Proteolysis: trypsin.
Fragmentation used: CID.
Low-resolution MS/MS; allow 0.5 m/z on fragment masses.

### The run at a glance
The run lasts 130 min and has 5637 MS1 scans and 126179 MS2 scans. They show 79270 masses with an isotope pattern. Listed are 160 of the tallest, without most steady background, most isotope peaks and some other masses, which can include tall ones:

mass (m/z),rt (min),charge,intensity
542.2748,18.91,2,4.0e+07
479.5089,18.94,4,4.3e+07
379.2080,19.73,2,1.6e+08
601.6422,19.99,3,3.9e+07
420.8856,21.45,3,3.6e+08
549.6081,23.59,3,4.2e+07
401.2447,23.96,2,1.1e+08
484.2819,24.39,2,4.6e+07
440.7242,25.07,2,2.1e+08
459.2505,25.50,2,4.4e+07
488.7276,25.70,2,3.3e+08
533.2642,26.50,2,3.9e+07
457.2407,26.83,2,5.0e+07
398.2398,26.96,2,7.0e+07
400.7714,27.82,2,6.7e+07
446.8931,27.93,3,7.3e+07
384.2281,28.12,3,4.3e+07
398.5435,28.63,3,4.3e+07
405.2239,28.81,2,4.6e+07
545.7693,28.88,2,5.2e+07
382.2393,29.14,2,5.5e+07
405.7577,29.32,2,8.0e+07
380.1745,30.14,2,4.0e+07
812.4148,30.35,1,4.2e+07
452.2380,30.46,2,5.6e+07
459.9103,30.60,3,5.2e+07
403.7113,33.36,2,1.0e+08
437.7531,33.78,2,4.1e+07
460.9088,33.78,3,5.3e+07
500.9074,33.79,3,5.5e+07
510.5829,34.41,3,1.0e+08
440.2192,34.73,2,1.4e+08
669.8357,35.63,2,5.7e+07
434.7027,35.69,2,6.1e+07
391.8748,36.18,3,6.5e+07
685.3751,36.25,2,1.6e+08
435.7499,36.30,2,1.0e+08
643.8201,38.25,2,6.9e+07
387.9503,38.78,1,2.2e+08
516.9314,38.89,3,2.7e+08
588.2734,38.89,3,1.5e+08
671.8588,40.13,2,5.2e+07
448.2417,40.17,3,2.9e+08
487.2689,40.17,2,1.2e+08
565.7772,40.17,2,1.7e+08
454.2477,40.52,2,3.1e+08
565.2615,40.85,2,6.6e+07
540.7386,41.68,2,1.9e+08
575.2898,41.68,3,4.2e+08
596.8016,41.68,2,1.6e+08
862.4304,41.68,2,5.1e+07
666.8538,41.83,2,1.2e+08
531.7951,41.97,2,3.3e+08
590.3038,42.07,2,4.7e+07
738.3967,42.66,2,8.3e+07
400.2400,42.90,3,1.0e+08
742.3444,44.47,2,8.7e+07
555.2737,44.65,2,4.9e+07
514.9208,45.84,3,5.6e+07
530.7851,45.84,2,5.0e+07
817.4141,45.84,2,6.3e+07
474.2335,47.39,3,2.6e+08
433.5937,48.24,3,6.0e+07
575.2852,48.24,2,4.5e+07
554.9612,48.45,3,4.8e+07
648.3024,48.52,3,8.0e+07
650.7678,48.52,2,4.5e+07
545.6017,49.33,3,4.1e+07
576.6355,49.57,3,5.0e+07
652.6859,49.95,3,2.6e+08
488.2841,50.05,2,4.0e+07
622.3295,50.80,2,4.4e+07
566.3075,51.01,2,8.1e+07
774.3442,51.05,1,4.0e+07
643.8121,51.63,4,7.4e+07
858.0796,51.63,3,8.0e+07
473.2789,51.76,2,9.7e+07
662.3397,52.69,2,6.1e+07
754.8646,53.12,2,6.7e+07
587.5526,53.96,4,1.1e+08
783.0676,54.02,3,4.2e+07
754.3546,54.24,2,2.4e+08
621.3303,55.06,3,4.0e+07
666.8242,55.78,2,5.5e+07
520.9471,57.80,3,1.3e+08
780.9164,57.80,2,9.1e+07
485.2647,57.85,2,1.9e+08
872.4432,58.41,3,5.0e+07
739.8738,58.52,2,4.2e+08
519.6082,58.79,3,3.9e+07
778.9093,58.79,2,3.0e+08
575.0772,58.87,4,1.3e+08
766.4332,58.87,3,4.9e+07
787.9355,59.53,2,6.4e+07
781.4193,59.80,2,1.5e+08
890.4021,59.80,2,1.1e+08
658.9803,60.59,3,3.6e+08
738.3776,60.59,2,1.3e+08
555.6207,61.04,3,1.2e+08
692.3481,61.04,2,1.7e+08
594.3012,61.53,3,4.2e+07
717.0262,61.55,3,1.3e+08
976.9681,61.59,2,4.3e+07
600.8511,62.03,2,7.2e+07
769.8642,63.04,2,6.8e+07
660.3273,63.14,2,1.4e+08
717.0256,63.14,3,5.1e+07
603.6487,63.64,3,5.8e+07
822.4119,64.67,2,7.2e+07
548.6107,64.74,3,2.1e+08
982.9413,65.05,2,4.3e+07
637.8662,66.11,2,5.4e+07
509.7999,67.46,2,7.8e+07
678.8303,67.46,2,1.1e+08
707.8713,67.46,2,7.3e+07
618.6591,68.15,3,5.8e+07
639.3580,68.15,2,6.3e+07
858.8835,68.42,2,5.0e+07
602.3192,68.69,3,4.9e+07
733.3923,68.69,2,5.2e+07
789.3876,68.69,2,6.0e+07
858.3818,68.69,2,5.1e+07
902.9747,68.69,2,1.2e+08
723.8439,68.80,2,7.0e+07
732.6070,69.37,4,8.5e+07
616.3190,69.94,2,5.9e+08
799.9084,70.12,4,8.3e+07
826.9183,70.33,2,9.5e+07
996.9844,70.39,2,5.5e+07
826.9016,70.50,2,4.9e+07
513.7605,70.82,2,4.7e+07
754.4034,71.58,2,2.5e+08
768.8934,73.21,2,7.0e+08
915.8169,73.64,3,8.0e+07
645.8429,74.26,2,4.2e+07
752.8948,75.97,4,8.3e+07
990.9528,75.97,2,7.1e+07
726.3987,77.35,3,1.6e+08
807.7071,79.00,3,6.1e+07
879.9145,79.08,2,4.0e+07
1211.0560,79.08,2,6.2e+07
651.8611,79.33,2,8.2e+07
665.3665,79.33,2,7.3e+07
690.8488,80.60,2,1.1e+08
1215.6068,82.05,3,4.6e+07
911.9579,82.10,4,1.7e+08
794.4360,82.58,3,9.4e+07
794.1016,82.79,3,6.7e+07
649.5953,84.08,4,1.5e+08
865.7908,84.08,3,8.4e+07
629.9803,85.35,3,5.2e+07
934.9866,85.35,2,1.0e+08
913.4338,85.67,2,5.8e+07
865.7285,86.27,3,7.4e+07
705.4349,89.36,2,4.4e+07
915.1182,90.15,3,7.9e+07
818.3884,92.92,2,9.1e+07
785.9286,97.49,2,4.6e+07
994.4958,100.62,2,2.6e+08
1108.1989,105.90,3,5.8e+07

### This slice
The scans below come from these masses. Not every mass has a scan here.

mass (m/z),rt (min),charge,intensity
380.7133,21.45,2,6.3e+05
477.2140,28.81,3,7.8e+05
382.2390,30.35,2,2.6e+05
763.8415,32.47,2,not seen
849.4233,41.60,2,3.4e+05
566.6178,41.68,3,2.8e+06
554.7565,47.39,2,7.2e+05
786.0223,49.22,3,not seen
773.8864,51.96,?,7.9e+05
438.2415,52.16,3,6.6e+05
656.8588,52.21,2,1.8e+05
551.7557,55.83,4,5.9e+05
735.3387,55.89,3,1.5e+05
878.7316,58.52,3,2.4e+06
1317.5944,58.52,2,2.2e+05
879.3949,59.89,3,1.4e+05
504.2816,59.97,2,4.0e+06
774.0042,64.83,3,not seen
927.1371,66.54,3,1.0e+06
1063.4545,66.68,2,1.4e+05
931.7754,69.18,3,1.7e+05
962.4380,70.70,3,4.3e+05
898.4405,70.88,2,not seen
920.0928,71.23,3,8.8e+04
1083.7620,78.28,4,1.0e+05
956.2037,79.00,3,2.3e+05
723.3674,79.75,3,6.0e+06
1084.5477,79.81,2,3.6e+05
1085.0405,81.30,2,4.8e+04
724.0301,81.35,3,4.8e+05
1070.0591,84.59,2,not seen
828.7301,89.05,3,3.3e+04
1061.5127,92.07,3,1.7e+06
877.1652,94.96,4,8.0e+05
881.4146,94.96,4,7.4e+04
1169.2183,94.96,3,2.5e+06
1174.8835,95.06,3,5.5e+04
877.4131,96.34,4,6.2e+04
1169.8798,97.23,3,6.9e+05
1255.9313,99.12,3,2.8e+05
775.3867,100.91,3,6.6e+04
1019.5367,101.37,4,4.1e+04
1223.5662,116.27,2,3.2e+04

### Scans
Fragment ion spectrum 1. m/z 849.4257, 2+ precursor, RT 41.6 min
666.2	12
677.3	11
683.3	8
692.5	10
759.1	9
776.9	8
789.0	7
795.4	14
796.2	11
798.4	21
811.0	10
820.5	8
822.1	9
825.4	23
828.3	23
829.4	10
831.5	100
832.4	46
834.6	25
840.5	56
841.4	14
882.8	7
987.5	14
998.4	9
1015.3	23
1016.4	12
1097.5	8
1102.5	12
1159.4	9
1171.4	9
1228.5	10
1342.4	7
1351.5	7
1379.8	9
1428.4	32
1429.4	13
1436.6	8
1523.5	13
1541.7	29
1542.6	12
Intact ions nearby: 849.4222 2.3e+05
ID: RISIGGGSCAISGGYGSR
Confidence in the match: 99%
Fragment assignments: {"y7": 683.3, "y13": 1171.4, "y14": 1228.5, "y16": 1428.4, "y17": 1541.7, "b9": 831.5, "b11": 1015.3, "b12": 1102.5, "b13": 1159.4, "b16": 1436.6, "b17": 1523.5, "y7-NH3": 666.2, "y12-NH3": 1097.5, "b11-NH3": 998.4, "a15": 1351.5, "p-H2O(2+)": 840.5, "b9 M+1": 832.4, "b11 M+1": 1016.4, "y16 M+1": 1429.4, "y17 M+1": 1542.6}

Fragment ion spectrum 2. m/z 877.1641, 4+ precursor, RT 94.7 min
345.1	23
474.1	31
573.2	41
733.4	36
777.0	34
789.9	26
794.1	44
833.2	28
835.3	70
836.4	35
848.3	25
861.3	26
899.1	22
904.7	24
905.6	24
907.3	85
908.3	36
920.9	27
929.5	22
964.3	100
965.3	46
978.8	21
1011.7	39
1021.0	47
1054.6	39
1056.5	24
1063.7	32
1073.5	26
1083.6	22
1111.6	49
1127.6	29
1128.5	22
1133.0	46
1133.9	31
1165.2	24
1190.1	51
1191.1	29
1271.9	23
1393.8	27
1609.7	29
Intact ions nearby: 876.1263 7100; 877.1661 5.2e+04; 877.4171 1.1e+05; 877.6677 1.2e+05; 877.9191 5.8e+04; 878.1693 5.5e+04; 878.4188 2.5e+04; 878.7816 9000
ID: IEFEQFLPMMQAISNNKDQGGYEDFVEGLR
Confidence in the match: 99%
Fragment assignments: {"y3": 345.1, "y4": 474.1, "y5": 573.2, "y7": 835.3, "y8": 964.3, "y9": 1127.6, "y16(2+)": 920.9, "y18(2+)": 1021.0, "y19(2+)": 1056.5, "y24(3+)": 904.7, "b7": 907.3, "b12(2+)": 733.4, "b13(2+)": 789.9, "b14(2+)": 833.2, "b17(2+)": 1011.7, "b19(2+)": 1133.0, "b21(2+)": 1190.1, "b22(2+)": 1271.9, "b24(2+)": 1393.8, "b28(2+)": 1609.7, "y23-H2O(3+) or y23-NH3(3+)": 861.3, "y7 M+1": 836.4, "b7 M+1": 908.3, "y8 M+1": 965.3, "y9 M+1": 1128.5}

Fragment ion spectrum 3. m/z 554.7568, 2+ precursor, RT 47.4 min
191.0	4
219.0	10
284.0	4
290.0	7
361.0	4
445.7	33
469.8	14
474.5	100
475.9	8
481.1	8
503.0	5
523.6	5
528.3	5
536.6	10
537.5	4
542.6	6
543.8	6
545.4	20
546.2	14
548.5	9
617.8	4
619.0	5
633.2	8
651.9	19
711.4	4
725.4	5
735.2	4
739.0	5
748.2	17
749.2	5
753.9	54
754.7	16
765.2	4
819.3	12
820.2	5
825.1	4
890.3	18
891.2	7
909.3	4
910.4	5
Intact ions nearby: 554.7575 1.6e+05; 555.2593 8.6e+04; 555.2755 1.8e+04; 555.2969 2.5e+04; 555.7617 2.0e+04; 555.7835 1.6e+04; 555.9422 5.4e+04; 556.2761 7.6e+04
ID: FAAADSFDHK
Confidence in the match: 99%
Fragment assignments: {"y2": 284.0, "y5": 633.2, "y6": 748.2, "y7": 819.3, "y8": 890.3, "y8(2+)": 445.7, "y9(2+)": 481.1, "b2": 219.0, "b3": 290.0, "b4": 361.0, "a2": 191.0, "y6 M+1": 749.2, "y7 M+1": 820.2, "y8 M+1": 891.2}

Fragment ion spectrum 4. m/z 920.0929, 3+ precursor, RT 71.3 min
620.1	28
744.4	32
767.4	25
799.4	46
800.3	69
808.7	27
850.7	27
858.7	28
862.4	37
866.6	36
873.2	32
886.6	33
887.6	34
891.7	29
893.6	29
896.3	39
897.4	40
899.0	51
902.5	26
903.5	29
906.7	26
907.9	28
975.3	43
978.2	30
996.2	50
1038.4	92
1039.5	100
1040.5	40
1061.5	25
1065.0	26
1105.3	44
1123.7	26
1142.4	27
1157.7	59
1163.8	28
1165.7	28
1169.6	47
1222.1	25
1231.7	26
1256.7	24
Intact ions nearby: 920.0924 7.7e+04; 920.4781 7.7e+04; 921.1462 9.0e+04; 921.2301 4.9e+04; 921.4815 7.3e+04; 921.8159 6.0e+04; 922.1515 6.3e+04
ID: SSAAQAIHPGYGFLSENMEFAELC(cam)K picked at isotope +1
Confidence in the match: 80%
Next best: SSAAQAIHPGYGFLSEN(deam)MEFAELC(cam)K 5%
Either deamidation, or the instrument picked a heavier isotope.
Fragment assignments under the best match: {"y5": 620.1, "y6": 767.4, "y7": 896.3, "y18(2+)": 1065.0, "y22(2+)": 1256.7, "b15(2+)": 744.4, "b19(2+)": 996.2, "b21(2+)": 1105.3, "b22(2+)": 1169.6, "b10-H2O": 902.5}

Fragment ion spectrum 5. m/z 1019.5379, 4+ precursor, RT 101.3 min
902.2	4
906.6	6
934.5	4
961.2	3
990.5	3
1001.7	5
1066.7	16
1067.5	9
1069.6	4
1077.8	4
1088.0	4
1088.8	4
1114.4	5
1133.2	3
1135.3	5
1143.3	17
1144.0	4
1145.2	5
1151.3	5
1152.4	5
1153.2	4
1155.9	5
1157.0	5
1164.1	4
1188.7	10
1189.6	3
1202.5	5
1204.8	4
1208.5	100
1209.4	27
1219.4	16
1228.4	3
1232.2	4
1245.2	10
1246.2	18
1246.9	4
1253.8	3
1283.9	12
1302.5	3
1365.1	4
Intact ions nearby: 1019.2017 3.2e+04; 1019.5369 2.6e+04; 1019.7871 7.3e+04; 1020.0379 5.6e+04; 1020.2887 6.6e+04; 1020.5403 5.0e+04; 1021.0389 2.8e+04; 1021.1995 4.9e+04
ID: ILLLPYVSSELNMIIMLPDEHVELSTVEKEVTYEK
Confidence in the match: 60%
Next best: another sequence or form 40%
Fragment assignments: {"y18(2+)": 1066.7, "y20(2+)": 1188.7, "y21(2+)": 1245.2, "y31(3+)": 1208.5, "y32(3+)": 1246.2, "y33(3+)": 1283.9, "b20(2+)": 1143.3}

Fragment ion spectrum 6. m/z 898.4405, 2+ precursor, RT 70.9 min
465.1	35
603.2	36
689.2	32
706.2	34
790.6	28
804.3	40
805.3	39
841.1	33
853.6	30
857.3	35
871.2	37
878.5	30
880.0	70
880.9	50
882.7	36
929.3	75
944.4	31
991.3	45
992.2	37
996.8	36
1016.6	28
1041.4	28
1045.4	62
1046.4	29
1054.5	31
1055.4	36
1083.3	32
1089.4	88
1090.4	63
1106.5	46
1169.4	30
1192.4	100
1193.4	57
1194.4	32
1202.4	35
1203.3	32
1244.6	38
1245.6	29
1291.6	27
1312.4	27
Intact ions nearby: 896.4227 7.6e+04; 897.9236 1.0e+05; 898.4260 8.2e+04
ID: no confident match

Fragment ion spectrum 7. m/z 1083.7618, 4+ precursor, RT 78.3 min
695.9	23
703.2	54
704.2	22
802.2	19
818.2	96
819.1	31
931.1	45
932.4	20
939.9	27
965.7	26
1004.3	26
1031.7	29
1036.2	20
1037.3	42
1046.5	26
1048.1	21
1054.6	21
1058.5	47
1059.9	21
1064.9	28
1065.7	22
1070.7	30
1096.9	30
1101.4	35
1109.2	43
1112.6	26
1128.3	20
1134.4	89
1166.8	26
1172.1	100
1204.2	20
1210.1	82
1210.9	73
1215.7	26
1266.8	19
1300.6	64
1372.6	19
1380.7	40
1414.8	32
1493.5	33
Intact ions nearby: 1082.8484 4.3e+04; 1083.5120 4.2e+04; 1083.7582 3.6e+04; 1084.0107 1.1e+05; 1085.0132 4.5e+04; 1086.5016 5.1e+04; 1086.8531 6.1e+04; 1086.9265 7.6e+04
ID: MDDKNVVPIC(cam)QPSAGVHIVMPGYYSPENMGLLDPATSDGR picked at isotope +1
Confidence in the match: 75%
Next best: MDDKN(deam)VVPIC(cam)QPSAGVHIVMPGYYSPENMGLLDPATSDGR 5%; another sequence or form 20%
Fragment assignments under the best match: {"y8": 818.2, "y9": 931.1, "y11": 1101.4, "y20(2+)": 1070.7, "b7": 802.2, "b11": 1300.6, "b20(2+)": 1096.9, "b27(2+)": 1493.5, "b31(3+)": 1134.4, "b32(3+)": 1172.1, "y7 or b6": 703.2, "y34(3+) or b33(3+)": 1210.1, "y8 M+1": 819.1}

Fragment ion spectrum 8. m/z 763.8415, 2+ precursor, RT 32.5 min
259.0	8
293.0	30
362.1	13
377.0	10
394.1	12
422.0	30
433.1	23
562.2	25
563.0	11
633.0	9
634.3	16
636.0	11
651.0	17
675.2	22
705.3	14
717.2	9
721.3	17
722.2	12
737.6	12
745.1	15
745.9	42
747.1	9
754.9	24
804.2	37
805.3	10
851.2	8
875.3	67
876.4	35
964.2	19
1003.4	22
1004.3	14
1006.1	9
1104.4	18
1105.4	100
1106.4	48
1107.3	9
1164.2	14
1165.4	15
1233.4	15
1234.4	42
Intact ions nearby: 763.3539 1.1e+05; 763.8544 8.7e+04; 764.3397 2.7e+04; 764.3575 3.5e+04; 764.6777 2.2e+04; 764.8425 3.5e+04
ID: YEETQAELEASQK picked at isotope +1
Confidence in the match: 90%
Fragment assignments: {"y3": 362.1, "y4": 433.1, "y5": 562.2, "y6": 675.2, "y7": 804.2, "y8": 875.3, "y9": 1003.4, "y10": 1104.4, "y11": 1233.4, "b2": 293.0, "b3": 422.0, "b5": 651.0, "b7": 851.2, "b8": 964.2, "b10": 1164.2, "b5-H2O": 633.0, "b11-NH3": 1234.4, "a3": 394.1, "y5 M+1": 563.0, "y7 M+1": 805.3, "y8 M+1": 876.4, "y9 M+1": 1004.3}

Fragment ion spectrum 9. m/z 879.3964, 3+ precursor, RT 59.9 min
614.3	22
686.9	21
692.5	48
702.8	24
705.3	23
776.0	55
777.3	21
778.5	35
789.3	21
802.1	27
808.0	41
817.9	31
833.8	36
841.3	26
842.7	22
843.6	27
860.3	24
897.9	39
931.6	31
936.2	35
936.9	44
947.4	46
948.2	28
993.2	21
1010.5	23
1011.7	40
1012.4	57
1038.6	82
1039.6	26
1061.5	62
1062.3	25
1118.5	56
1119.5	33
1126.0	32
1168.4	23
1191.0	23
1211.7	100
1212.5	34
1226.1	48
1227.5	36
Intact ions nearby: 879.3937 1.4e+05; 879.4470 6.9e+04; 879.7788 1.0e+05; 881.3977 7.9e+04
ID: ALAEEVEVQDGPN(deam)DDGEMFMRPGK picked at isotope +1
Confidence in the match: 75%
Next best: ALAEEVEVQ(deam)DGPNDDGEMFMRPGK picked at isotope +1 10%; another sequence or form 15%
Fragment assignments under the best match: {"y15(2+)": 833.8, "y16(2+)": 897.9, "y17(2+)": 947.4, "y18(2+)": 1012.4, "y19(2+)": 1061.5, "y20(2+)": 1126.0, "y22(2+)": 1226.1, "y22(3+)": 817.9, "b8": 841.3, "b21(2+)": 1168.4}

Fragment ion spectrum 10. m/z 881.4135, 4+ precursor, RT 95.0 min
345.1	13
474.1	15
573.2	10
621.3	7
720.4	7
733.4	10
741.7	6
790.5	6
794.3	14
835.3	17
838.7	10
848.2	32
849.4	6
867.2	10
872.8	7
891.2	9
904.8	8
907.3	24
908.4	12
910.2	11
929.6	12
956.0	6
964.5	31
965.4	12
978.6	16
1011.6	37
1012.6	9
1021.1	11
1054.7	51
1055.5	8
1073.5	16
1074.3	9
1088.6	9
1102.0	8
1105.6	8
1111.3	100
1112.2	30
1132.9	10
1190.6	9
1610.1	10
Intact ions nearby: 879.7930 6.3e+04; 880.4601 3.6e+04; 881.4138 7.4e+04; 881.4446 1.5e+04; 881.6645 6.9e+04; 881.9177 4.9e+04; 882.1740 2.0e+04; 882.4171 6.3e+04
ID: IEFEQFLPM(ox)MQAISNNKDQGGYEDFVEGLR picked at isotope +1
Confidence in the match: 70%
Next best: IEFEQFLPMM(ox)Q(deam)AISNNKDQGGYEDFVEGLR 5%; IEFEQFLPM(ox)MQ(deam)AISNNKDQGGYEDFVEGLR 5%; another sequence or form 20%
Fragment assignments under the best match: {"y3": 345.1, "y4": 474.1, "y5": 573.2, "y6": 720.4, "y7": 835.3, "y11(2+)": 621.3, "y18(2+)": 1021.1, "y24(3+)": 910.2, "b6": 794.3, "b7": 907.3, "y8 or y17(2+)": 964.5, "b7 M+1": 908.4}

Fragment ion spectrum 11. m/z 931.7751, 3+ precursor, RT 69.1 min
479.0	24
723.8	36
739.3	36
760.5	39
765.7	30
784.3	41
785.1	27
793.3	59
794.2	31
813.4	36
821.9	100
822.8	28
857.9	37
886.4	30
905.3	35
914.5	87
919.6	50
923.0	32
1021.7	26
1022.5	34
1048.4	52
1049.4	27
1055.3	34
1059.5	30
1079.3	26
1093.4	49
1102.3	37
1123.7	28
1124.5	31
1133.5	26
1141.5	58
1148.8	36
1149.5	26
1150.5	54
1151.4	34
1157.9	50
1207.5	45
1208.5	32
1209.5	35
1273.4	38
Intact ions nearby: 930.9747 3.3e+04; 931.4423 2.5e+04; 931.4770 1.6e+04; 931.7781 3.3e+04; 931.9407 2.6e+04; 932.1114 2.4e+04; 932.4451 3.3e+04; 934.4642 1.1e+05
ID: HTGPGILSMANAGPNTNGSQ(deam)FFIC(cam)TAK picked at isotope +1
Confidence in the match: 65%
Next best: HTGPGILSMAN(deam)AGPNTN(deam)GSQFFIC(cam)TAK 15%; HTGPGILSMAN(deam)AGPNTNGSQ(deam)FFIC(cam)TAK 5%; another sequence or form 15%
Fragment assignments under the best match: {"y4": 479.0, "y6": 739.3, "y7": 886.4, "y9": 1102.3, "y11": 1273.4, "y14(2+)": 793.3, "y15(2+)": 821.9, "y16(2+)": 857.9, "y17(2+)": 914.5, "b11": 1079.3, "b12": 1150.5, "b13": 1207.5, "b16(2+)": 760.5, "b23(2+)": 1157.9, "b12-NH3": 1133.5, "b12 M+1": 1151.4, "b13 M+1": 1208.5}

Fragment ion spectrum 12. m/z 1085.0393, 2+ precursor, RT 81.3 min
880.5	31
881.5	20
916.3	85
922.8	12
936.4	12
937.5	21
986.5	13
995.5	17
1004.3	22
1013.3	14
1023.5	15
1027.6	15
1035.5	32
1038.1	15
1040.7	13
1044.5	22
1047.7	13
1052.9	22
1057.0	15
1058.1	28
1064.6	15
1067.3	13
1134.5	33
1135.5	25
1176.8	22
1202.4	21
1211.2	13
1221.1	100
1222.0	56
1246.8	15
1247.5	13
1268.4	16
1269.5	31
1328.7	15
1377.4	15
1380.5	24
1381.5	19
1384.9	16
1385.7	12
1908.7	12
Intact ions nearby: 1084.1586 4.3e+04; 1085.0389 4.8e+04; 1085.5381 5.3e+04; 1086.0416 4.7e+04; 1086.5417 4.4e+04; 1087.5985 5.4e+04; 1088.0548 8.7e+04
ID: KIEFEQFLPMMQAISN(deam)NK
Confidence in the match: 25%
Next best: KIEFEQFLPMMQ(deam)AISNNK 5%; another sequence or form 70%
Localization is not certain.
Fragment assignments under the best match: {"y10": 1134.5, "y11": 1247.5, "b8": 1035.5, "b16": 1908.7, "y10 M+1": 1135.5}

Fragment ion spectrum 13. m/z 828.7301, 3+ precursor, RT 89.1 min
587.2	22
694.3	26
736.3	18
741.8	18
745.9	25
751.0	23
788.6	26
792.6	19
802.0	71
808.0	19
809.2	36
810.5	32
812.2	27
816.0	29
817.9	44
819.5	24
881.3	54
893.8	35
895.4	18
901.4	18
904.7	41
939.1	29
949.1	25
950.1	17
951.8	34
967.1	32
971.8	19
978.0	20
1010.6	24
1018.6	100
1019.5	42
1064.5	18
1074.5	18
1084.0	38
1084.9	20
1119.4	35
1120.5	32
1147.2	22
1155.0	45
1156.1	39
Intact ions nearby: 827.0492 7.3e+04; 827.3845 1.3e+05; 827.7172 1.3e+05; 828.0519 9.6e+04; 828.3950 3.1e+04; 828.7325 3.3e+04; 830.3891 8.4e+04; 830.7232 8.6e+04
ID: AC(cam)GANLPENFSISQIFSQAMAAR picked at isotope +1
Confidence in the match: 40%
Next best: another sequence or form 60%
Fragment assignments: {"y8": 881.3, "y17(2+)": 949.1, "b6": 587.2, "b10": 1074.5, "b15(2+)": 802.0, "b19(2+)": 1018.6, "b20(2+)": 1084.0, "b21(2+)": 1119.4, "b22(2+)": 1155.0, "b14-H2O(2+)": 736.3}

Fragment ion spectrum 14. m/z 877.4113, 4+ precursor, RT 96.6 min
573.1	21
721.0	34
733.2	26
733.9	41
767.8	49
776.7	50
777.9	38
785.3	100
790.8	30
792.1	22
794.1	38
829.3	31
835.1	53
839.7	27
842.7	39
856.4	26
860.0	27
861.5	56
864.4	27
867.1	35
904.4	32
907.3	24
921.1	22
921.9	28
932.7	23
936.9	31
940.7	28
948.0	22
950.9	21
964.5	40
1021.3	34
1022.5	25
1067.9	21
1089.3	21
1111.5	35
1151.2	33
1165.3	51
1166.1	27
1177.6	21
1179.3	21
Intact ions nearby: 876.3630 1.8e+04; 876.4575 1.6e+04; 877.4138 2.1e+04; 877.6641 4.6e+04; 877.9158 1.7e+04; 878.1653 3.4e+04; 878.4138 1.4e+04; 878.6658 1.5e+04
ID: IEFEQFLPMMQAISNN(deam)KDQGGYEDFVEGLR
Confidence in the match: 35%
Next best: IEFEQFLPMMQAISNNKDQ(deam)GGYEDFVEGLR 15%; IEFEQFLPMMQ(deam)AISNNKDQGGYEDFVEGLR 15%; IEFEQFLPMMQAISN(deam)NKDQGGYEDFVEGLR 10%; another sequence or form 25%
Localization is not certain.
Fragment assignments under the best match: {"y5": 573.1, "y8": 964.5, "y15(2+)": 864.4, "y16(2+)": 921.9, "y18(2+)": 1021.3, "b6": 794.1, "b7": 907.3, "b16(2+)": 948.0, "y21-H2O(2+)": 1177.6, "y7 or y22(3+)": 835.1}

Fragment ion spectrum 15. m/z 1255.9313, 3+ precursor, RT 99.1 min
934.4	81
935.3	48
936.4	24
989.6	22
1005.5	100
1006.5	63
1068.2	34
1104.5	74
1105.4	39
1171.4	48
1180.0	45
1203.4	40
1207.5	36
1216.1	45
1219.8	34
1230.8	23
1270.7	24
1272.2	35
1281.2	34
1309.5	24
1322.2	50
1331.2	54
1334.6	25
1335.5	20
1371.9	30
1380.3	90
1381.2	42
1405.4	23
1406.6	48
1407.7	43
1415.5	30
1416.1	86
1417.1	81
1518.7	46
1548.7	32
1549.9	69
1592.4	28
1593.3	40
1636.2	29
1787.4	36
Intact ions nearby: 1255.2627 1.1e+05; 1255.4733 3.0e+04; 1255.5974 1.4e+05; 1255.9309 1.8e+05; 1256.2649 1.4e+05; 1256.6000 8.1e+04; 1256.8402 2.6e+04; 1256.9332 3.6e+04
ID: DSYGASSPWC(cam)DYQLRPN(deam)FTIAMVVAPELFTAEK picked at isotope +1
Confidence in the match: 80%
Next best: DSYGASSPWC(cam)DYQ(deam)LRPNFTIAMVVAPELFTAEK picked at isotope +1 10%
Fragment assignments under the best match: {"y8": 934.4, "y9": 1005.5, "y10": 1104.5, "y11": 1203.4, "y12": 1334.6, "y14": 1518.7, "y19(2+)": 1068.2, "y27(2+)": 1593.3, "y28(2+)": 1636.2, "b21(2+)": 1216.1, "b23(2+)": 1331.2, "b25(2+)": 1416.1, "y8 M+1": 935.3, "y9 M+1": 1006.5, "y10 M+1": 1105.4, "y12 M+1": 1335.5}

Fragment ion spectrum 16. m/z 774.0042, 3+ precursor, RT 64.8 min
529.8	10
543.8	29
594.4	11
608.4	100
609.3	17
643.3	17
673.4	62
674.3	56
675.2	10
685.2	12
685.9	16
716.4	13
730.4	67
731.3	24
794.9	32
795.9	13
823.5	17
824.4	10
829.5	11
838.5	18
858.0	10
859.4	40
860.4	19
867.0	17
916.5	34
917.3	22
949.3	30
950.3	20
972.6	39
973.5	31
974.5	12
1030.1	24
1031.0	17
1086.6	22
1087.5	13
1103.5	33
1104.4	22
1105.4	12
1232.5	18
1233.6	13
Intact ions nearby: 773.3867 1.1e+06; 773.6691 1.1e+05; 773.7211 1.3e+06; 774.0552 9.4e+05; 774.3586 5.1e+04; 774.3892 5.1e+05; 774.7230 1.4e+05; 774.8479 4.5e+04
ID: LEM(ox)PNEDQNENNEAKC(cam)LGAQ
Confidence in the match: 90%
Fragment assignments: {"b6": 730.4, "b6 M+1": 731.3}

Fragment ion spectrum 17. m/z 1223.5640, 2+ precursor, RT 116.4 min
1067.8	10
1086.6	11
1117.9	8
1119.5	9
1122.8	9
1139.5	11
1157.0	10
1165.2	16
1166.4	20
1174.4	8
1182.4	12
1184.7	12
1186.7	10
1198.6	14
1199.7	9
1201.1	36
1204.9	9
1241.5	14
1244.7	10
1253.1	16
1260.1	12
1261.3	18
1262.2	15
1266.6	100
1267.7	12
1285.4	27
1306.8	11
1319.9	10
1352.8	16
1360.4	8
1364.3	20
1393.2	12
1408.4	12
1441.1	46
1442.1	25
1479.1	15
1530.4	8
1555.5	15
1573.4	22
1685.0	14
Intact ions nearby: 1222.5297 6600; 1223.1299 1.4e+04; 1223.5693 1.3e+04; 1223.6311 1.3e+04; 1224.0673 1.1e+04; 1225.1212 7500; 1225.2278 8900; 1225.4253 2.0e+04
ID: no reliable match

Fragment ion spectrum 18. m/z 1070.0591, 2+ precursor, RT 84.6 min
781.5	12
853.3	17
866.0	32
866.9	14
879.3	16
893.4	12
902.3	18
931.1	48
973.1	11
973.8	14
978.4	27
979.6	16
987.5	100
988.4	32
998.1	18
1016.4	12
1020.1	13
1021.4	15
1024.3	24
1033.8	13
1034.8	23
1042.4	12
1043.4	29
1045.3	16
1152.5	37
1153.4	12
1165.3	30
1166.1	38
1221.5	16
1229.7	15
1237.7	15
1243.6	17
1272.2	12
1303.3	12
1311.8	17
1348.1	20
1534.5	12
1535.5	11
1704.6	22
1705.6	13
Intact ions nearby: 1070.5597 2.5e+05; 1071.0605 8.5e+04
ID: YNTFGEALKQPDGIAVVGIF
Confidence in the match: 90%
Fragment assignments: {"y10": 987.5, "y12": 1243.6, "b9": 1024.3, "b10": 1152.5, "b14": 1534.5, "b16": 1704.6, "b18(2+)": 931.1, "b8-NH3": 879.3, "a11": 1221.5, "y10 M+1": 988.4, "b10 M+1": 1153.4, "b14 M+1": 1535.5, "b16 M+1": 1705.6}

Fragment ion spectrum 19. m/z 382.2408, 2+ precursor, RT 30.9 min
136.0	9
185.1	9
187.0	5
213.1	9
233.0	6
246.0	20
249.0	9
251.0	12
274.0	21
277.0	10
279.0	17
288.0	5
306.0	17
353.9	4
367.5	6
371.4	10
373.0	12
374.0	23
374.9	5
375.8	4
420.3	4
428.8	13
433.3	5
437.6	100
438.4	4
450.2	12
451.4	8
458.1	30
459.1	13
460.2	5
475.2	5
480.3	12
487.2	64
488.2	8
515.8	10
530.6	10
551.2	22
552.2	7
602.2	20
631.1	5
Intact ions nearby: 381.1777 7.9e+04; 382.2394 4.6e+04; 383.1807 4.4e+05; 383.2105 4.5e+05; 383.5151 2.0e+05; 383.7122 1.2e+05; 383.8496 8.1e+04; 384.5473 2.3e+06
ID: no peptide assigned

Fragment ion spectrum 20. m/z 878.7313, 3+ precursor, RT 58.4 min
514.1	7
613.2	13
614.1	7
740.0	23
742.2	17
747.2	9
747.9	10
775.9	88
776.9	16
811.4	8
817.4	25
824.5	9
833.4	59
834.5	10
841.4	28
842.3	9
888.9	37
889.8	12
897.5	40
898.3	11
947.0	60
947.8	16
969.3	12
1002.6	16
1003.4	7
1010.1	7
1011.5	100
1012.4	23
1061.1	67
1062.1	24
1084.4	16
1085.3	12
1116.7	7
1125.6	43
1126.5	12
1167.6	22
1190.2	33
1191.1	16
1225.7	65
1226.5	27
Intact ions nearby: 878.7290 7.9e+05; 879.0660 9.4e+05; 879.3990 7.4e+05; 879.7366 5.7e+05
ID: ALAEEVEVQDGPNDDGEMFMRPGK
Confidence in the match: 90%
Fragment assignments: {"y13(2+)": 747.2, "y14(2+)": 775.9, "y15(2+)": 833.4, "y16(2+)": 897.5, "y17(2+)": 947.0, "y18(2+)": 1011.5, "y19(2+)": 1061.1, "y20(2+)": 1125.6, "y21(2+)": 1190.2, "y22(2+)": 1225.7, "y22(3+)": 817.4, "b5": 514.1, "b6": 613.2, "b7": 742.2, "b8": 841.4, "b9": 969.3, "b10": 1084.4, "b21(2+)": 1167.6, "b16-H2O(2+) or y22-H2O(3+)": 811.4, "b8 M+1": 842.3, "b10 M+1": 1085.3}

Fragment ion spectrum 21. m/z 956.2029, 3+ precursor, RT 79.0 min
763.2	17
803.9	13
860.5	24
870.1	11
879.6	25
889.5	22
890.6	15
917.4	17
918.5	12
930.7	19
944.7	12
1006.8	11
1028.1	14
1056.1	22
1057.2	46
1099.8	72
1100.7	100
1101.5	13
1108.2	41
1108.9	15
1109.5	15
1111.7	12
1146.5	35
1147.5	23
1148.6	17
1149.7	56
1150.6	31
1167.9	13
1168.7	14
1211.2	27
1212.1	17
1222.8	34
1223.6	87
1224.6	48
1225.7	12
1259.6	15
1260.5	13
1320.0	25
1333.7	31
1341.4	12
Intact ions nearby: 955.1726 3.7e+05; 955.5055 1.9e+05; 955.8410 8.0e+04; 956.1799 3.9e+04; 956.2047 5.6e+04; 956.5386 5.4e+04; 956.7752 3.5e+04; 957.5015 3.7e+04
ID: KVPILVAQEGDSLQQLNDSSVIISALK picked at isotope +1
Confidence in the match: 85%
Next best: another sequence or form 15%
Fragment assignments: {"y11": 1146.5, "y12": 1259.6, "y18(2+)": 944.7, "y21(2+)": 1108.9, "y25(2+)": 1320.0, "b15(2+)": 803.9, "b16(2+)": 860.5, "b21(2+)": 1111.7, "y9 or b17(2+)": 917.4, "y11 M+1": 1147.5, "y12 M+1": 1260.5}

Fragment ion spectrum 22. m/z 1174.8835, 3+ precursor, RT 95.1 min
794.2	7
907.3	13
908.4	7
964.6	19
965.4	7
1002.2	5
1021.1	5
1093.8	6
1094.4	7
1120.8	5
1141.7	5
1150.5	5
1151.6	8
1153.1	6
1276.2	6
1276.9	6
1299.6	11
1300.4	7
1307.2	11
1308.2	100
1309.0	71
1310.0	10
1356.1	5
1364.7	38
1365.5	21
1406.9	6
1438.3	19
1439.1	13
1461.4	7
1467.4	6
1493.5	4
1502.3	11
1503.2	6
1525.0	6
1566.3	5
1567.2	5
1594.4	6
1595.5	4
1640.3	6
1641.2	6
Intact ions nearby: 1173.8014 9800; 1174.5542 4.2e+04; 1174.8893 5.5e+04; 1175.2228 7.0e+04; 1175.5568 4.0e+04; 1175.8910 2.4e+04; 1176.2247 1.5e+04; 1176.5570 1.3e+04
ID: IEFEQFLPM(ox)MQAISNNKDQGGYEDFVEGLR picked at isotope +1
Confidence in the match: 90%
Fragment assignments: {"y18(2+)": 1021.1, "y20(2+)": 1120.8, "y23(2+)": 1308.2, "y24(2+)": 1364.7, "y25(2+)": 1438.3, "y26(2+)": 1502.3, "y28(2+)": 1640.3, "b6": 794.2, "b7": 907.3, "b9": 1151.6, "b26(2+)": 1525.0, "y8 or y17(2+)": 964.6, "b7 M+1": 908.4}

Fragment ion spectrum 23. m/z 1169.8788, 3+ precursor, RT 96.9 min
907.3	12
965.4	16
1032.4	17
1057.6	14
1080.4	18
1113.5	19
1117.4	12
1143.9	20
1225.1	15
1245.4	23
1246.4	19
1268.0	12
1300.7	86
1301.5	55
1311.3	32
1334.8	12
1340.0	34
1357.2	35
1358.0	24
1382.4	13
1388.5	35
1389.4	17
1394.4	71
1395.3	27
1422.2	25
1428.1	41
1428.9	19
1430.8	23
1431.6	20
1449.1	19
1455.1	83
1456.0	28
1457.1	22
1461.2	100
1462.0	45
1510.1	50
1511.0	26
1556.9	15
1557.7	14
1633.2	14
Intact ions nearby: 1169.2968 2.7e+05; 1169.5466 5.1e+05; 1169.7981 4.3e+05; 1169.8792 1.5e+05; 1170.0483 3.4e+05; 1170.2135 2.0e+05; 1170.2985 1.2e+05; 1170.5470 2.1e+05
ID: IEFEQFLPMMQAISNNKDQ(deam)GGYEDFVEGLR picked at isotope +1
Confidence in the match: 40%
Next best: another sequence or form 60%
Fragment assignments: {"y17(2+)": 965.4, "y23(2+)": 1300.7, "y24(2+)": 1357.2, "y25(2+)": 1430.8, "y28(2+)": 1633.2, "b7": 907.3, "b24(2+)": 1394.4}

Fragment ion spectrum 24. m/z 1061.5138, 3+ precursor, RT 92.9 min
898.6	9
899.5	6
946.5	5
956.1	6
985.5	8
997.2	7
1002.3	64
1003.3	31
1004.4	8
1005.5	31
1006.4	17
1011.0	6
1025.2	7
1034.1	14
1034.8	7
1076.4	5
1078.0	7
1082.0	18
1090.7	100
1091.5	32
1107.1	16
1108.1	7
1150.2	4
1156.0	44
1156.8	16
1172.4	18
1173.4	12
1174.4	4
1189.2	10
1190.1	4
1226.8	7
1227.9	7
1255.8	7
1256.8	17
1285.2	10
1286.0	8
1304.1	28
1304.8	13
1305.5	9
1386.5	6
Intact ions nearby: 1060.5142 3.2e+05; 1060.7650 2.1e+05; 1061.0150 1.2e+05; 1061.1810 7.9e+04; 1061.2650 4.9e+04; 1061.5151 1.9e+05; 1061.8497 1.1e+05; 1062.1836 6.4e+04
ID: TPIPWLSSGEHVDYNVDVGIPLDGETEEL picked at isotope +1
Confidence in the match: 50%
Next best: another sequence or form 50%
Fragment assignments: {"y9": 1002.3, "y11": 1172.4, "y13": 1386.5, "b16(2+)": 898.6, "b17(2+)": 956.1, "b18(2+)": 1005.5, "b19(2+)": 1034.1, "b20(2+)": 1090.7, "y24-H2O(2+)": 1285.2, "y9 M+1": 1003.3, "y11 M+1": 1173.4}

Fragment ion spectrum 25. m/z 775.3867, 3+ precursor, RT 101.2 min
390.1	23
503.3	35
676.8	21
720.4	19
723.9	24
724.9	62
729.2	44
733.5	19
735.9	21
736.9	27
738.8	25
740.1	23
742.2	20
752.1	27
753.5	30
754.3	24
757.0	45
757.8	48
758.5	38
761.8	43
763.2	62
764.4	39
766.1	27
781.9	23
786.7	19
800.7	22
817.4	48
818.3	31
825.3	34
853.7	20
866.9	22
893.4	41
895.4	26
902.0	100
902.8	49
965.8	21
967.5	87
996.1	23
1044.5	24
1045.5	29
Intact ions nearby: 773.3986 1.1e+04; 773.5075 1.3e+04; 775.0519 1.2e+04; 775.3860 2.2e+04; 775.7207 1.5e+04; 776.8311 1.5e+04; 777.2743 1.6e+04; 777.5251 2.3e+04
ID: EATWESVSMMLQLGGTVIGSAR picked at isotope +1
Confidence in the match: 35%
Next best: another sequence or form 65%
Fragment assignments: {"y4": 390.1, "y5": 503.3, "y9": 817.4, "b18(2+)": 967.5, "b19(2+)": 996.1, "b17-H2O(2+)": 902.0, "y9 M+1": 818.3}

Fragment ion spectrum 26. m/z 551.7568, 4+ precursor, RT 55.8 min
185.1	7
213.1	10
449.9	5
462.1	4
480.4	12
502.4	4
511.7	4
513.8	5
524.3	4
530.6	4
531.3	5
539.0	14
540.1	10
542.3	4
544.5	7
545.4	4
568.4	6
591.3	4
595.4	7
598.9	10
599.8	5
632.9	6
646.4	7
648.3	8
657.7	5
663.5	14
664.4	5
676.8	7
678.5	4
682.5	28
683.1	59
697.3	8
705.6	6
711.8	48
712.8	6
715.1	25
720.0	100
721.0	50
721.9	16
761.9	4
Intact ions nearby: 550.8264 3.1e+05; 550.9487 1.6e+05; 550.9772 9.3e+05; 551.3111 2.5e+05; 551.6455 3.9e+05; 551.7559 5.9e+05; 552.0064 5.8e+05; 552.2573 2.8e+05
ID: ASGEHVTEEEIESLMKDGDK
Confidence in the match: 90%
Fragment assignments: {"y10(2+)": 568.4, "y11(2+)": 632.9, "y12(2+)": 697.3, "y13(2+)": 761.9, "y18(3+)": 683.1, "y19(3+)": 711.8, "b7": 682.5}

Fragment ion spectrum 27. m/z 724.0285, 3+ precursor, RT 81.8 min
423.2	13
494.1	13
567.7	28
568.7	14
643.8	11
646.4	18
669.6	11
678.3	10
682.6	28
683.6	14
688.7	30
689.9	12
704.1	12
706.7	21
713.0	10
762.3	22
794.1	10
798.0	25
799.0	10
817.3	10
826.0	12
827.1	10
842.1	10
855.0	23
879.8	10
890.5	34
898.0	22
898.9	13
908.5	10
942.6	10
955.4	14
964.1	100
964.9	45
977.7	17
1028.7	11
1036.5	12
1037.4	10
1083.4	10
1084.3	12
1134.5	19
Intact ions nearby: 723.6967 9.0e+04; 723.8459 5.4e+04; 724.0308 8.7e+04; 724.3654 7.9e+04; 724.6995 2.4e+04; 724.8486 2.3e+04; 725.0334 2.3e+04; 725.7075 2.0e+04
ID: KIEFEQFLPMMQ(deam)AISNNK picked at isotope +1
Confidence in the match: 60%
Next best: KIEFEQ(deam)FLPMMQ(deam)AISNNK 20%; another sequence or form 20%
Either deamidation, or the instrument picked a heavier isotope.
Fragment assignments under the best match: {"y6": 646.4, "y10": 1134.5, "y10(2+)": 567.7, "y16(2+)": 964.1, "b13(2+)": 798.0, "b15(2+)": 898.0, "b11-H2O(2+) or y12-H2O(2+)": 688.7, "b12(2+) or y13(2+)": 762.3, "b16(2+) or y16-H2O(2+)": 955.4}

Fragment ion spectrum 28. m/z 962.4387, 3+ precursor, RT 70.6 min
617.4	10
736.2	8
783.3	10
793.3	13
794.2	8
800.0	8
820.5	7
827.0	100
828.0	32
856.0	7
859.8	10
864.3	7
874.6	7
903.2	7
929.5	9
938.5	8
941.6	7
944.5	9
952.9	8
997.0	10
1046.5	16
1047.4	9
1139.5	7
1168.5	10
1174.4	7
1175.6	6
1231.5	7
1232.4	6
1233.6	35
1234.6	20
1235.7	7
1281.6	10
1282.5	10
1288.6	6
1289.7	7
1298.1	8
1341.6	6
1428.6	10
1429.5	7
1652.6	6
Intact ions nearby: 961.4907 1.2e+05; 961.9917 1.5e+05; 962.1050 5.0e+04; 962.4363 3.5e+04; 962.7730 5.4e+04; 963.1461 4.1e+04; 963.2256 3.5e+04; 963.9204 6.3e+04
ID: LTVLNMMKDDEGEYAFYAGENTTSGK picked at isotope +1
Confidence in the match: 85%
Next best: another sequence or form 15%
Fragment assignments: {"y7": 736.2, "y8": 793.3, "y9": 864.3, "y11": 1174.4, "b14(2+)": 820.5, "b15(2+)": 856.0, "b16(2+)": 929.5, "b20(2+)": 1139.5, "b23-H2O(2+)": 1288.6, "b9 or b18(2+)": 1046.5, "y8 M+1": 794.2, "y11 M+1": 1175.6}

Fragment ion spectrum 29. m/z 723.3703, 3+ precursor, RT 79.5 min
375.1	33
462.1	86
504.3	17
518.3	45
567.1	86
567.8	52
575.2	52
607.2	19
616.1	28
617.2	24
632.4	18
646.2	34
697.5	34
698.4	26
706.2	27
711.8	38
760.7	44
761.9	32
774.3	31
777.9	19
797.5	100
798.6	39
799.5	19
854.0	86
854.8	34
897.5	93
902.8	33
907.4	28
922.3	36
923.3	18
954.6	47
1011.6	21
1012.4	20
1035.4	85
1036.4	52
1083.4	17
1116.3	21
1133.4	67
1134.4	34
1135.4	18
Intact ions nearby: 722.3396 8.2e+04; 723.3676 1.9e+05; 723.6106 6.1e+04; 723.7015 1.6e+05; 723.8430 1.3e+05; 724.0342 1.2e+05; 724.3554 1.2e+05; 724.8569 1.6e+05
ID: KIEFEQFLPMMQAISNNK
Confidence in the match: 99%
Fragment assignments: {"y3": 375.1, "y4": 462.1, "y5": 575.2, "y6": 646.2, "y7": 774.3, "y10": 1133.4, "y12(2+)": 697.5, "b7": 922.3, "b8": 1035.4, "b10(2+)": 632.4, "b13(2+)": 797.5, "b14(2+)": 854.0, "b15(2+)": 897.5, "b16(2+)": 954.6, "b4 or b8(2+)": 518.3, "y10(2+) or b9(2+)": 567.1, "b17(2+) or y17-H2O(2+)": 1011.6, "b7 M+1": 923.3, "y10 M+1": 1134.4}

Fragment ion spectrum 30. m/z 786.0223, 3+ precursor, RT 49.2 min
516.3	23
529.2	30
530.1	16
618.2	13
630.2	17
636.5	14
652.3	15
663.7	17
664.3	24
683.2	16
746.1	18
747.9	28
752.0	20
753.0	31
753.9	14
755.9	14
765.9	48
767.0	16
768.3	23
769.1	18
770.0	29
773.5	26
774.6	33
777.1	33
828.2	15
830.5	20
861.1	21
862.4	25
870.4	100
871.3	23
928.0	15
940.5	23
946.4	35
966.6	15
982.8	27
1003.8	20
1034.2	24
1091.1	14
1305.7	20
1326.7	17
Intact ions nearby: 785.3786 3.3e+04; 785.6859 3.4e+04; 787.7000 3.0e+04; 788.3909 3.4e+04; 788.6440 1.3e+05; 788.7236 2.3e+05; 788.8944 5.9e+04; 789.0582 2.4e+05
ID: no reliable match

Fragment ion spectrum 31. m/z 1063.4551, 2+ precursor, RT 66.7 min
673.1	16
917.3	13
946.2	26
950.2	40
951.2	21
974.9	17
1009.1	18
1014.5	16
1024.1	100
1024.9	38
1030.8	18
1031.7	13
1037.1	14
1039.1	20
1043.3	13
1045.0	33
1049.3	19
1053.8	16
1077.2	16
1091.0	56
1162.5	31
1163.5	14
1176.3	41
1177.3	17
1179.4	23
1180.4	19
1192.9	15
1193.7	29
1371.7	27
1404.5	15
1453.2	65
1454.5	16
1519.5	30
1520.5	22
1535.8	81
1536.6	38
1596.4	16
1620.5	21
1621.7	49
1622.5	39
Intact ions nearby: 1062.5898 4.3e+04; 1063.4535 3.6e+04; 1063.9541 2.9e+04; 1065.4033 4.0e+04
ID: none found

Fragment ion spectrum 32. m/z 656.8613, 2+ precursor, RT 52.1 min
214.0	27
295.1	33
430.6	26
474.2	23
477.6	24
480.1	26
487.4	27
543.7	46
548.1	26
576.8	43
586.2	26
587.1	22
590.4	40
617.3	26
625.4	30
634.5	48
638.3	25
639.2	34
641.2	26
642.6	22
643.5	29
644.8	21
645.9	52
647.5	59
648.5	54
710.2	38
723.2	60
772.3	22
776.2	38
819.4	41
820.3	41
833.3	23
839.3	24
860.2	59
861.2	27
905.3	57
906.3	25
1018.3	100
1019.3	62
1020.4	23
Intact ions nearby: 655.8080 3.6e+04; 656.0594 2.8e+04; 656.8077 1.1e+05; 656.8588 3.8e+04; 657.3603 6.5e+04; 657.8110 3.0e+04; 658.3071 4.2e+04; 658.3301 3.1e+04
ID: LLLLHGADMMAK
Confidence in the match: 99%
Fragment assignments: {"y4": 480.1, "y7": 723.2, "y8": 860.2, "y8(2+)": 430.6, "y9(2+)": 487.4, "y10(2+)": 543.7, "b5": 590.4, "b8": 833.3, "y8 M+1": 861.2}

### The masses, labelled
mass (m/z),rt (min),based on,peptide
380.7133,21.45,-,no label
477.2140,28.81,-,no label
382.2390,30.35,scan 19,no label
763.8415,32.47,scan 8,YEETQAELEASQK picked at isotope +1
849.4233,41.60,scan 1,RISIGGGSCAISGGYGSR
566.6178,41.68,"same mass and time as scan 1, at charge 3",RISIGGGSCAISGGYGSR
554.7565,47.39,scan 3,FAAADSFDHK
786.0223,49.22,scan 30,no label
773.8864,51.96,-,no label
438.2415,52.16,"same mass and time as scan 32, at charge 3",LLLLHGADMMAK
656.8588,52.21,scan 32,LLLLHGADMMAK
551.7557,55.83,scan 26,ASGEHVTEEEIESLMKDGDK
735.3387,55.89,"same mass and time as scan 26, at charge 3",ASGEHVTEEEIESLMKDGDK
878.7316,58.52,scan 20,ALAEEVEVQDGPNDDGEMFMRPGK
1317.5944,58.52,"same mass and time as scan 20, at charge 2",ALAEEVEVQDGPNDDGEMFMRPGK
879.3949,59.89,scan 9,ALAEEVEVQDGPN(deam)DDGEMFMRPGK picked at isotope +1 (uncertain)
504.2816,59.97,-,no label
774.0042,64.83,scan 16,LEM(ox)PNEDQNENNEAKC(cam)LGAQ
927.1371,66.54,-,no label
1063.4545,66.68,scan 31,no label
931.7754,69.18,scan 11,HTGPGILSMANAGPNTNGSQ(deam)FFIC(cam)TAK picked at isotope +1 (uncertain)
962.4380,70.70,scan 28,LTVLNMMKDDEGEYAFYAGENTTSGK picked at isotope +1
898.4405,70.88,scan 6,no label
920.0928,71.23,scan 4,SSAAQAIHPGYGFLSENMEFAELC(cam)K picked at isotope +1 (uncertain)
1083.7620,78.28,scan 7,MDDKNVVPIC(cam)QPSAGVHIVMPGYYSPENMGLLDPATSDGR picked at isotope +1 (uncertain)
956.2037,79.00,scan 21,KVPILVAQEGDSLQQLNDSSVIISALK picked at isotope +1
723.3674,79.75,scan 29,KIEFEQFLPMMQAISNNK
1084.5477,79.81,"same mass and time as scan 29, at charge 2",KIEFEQFLPMMQAISNNK
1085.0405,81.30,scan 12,KIEFEQFLPMMQAISN(deam)NK (only a guess)
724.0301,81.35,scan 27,KIEFEQFLPMMQ(deam)AISNNK picked at isotope +1 (uncertain)
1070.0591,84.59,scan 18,YNTFGEALKQPDGIAVVGIF
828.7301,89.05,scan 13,AC(cam)GANLPENFSISQIFSQAMAAR picked at isotope +1 (only a guess)
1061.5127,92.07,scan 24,TPIPWLSSGEHVDYNVDVGIPLDGETEEL picked at isotope +1 (uncertain)
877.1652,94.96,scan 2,IEFEQFLPMMQAISNNKDQGGYEDFVEGLR
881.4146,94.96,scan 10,IEFEQFLPM(ox)MQAISNNKDQGGYEDFVEGLR picked at isotope +1 (modification uncertain)
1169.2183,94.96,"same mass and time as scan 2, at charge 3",IEFEQFLPMMQAISNNKDQGGYEDFVEGLR
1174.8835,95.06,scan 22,IEFEQFLPM(ox)MQAISNNKDQGGYEDFVEGLR picked at isotope +1
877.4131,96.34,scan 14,IEFEQFLPMMQAISNN(deam)KDQGGYEDFVEGLR (only a guess)
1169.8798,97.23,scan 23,IEFEQFLPMMQAISNNKDQ(deam)GGYEDFVEGLR picked at isotope +1 (only a guess)
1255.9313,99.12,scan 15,DSYGASSPWC(cam)DYQLRPN(deam)FTIAMVVAPELFTAEK picked at isotope +1 (uncertain)
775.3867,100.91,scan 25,EATWESVSMMLQLGGTVIGSAR picked at isotope +1 (only a guess)
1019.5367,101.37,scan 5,ILLLPYVSSELNMIIMLPDEHVELSTVEKEVTYEK (uncertain)
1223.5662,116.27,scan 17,no label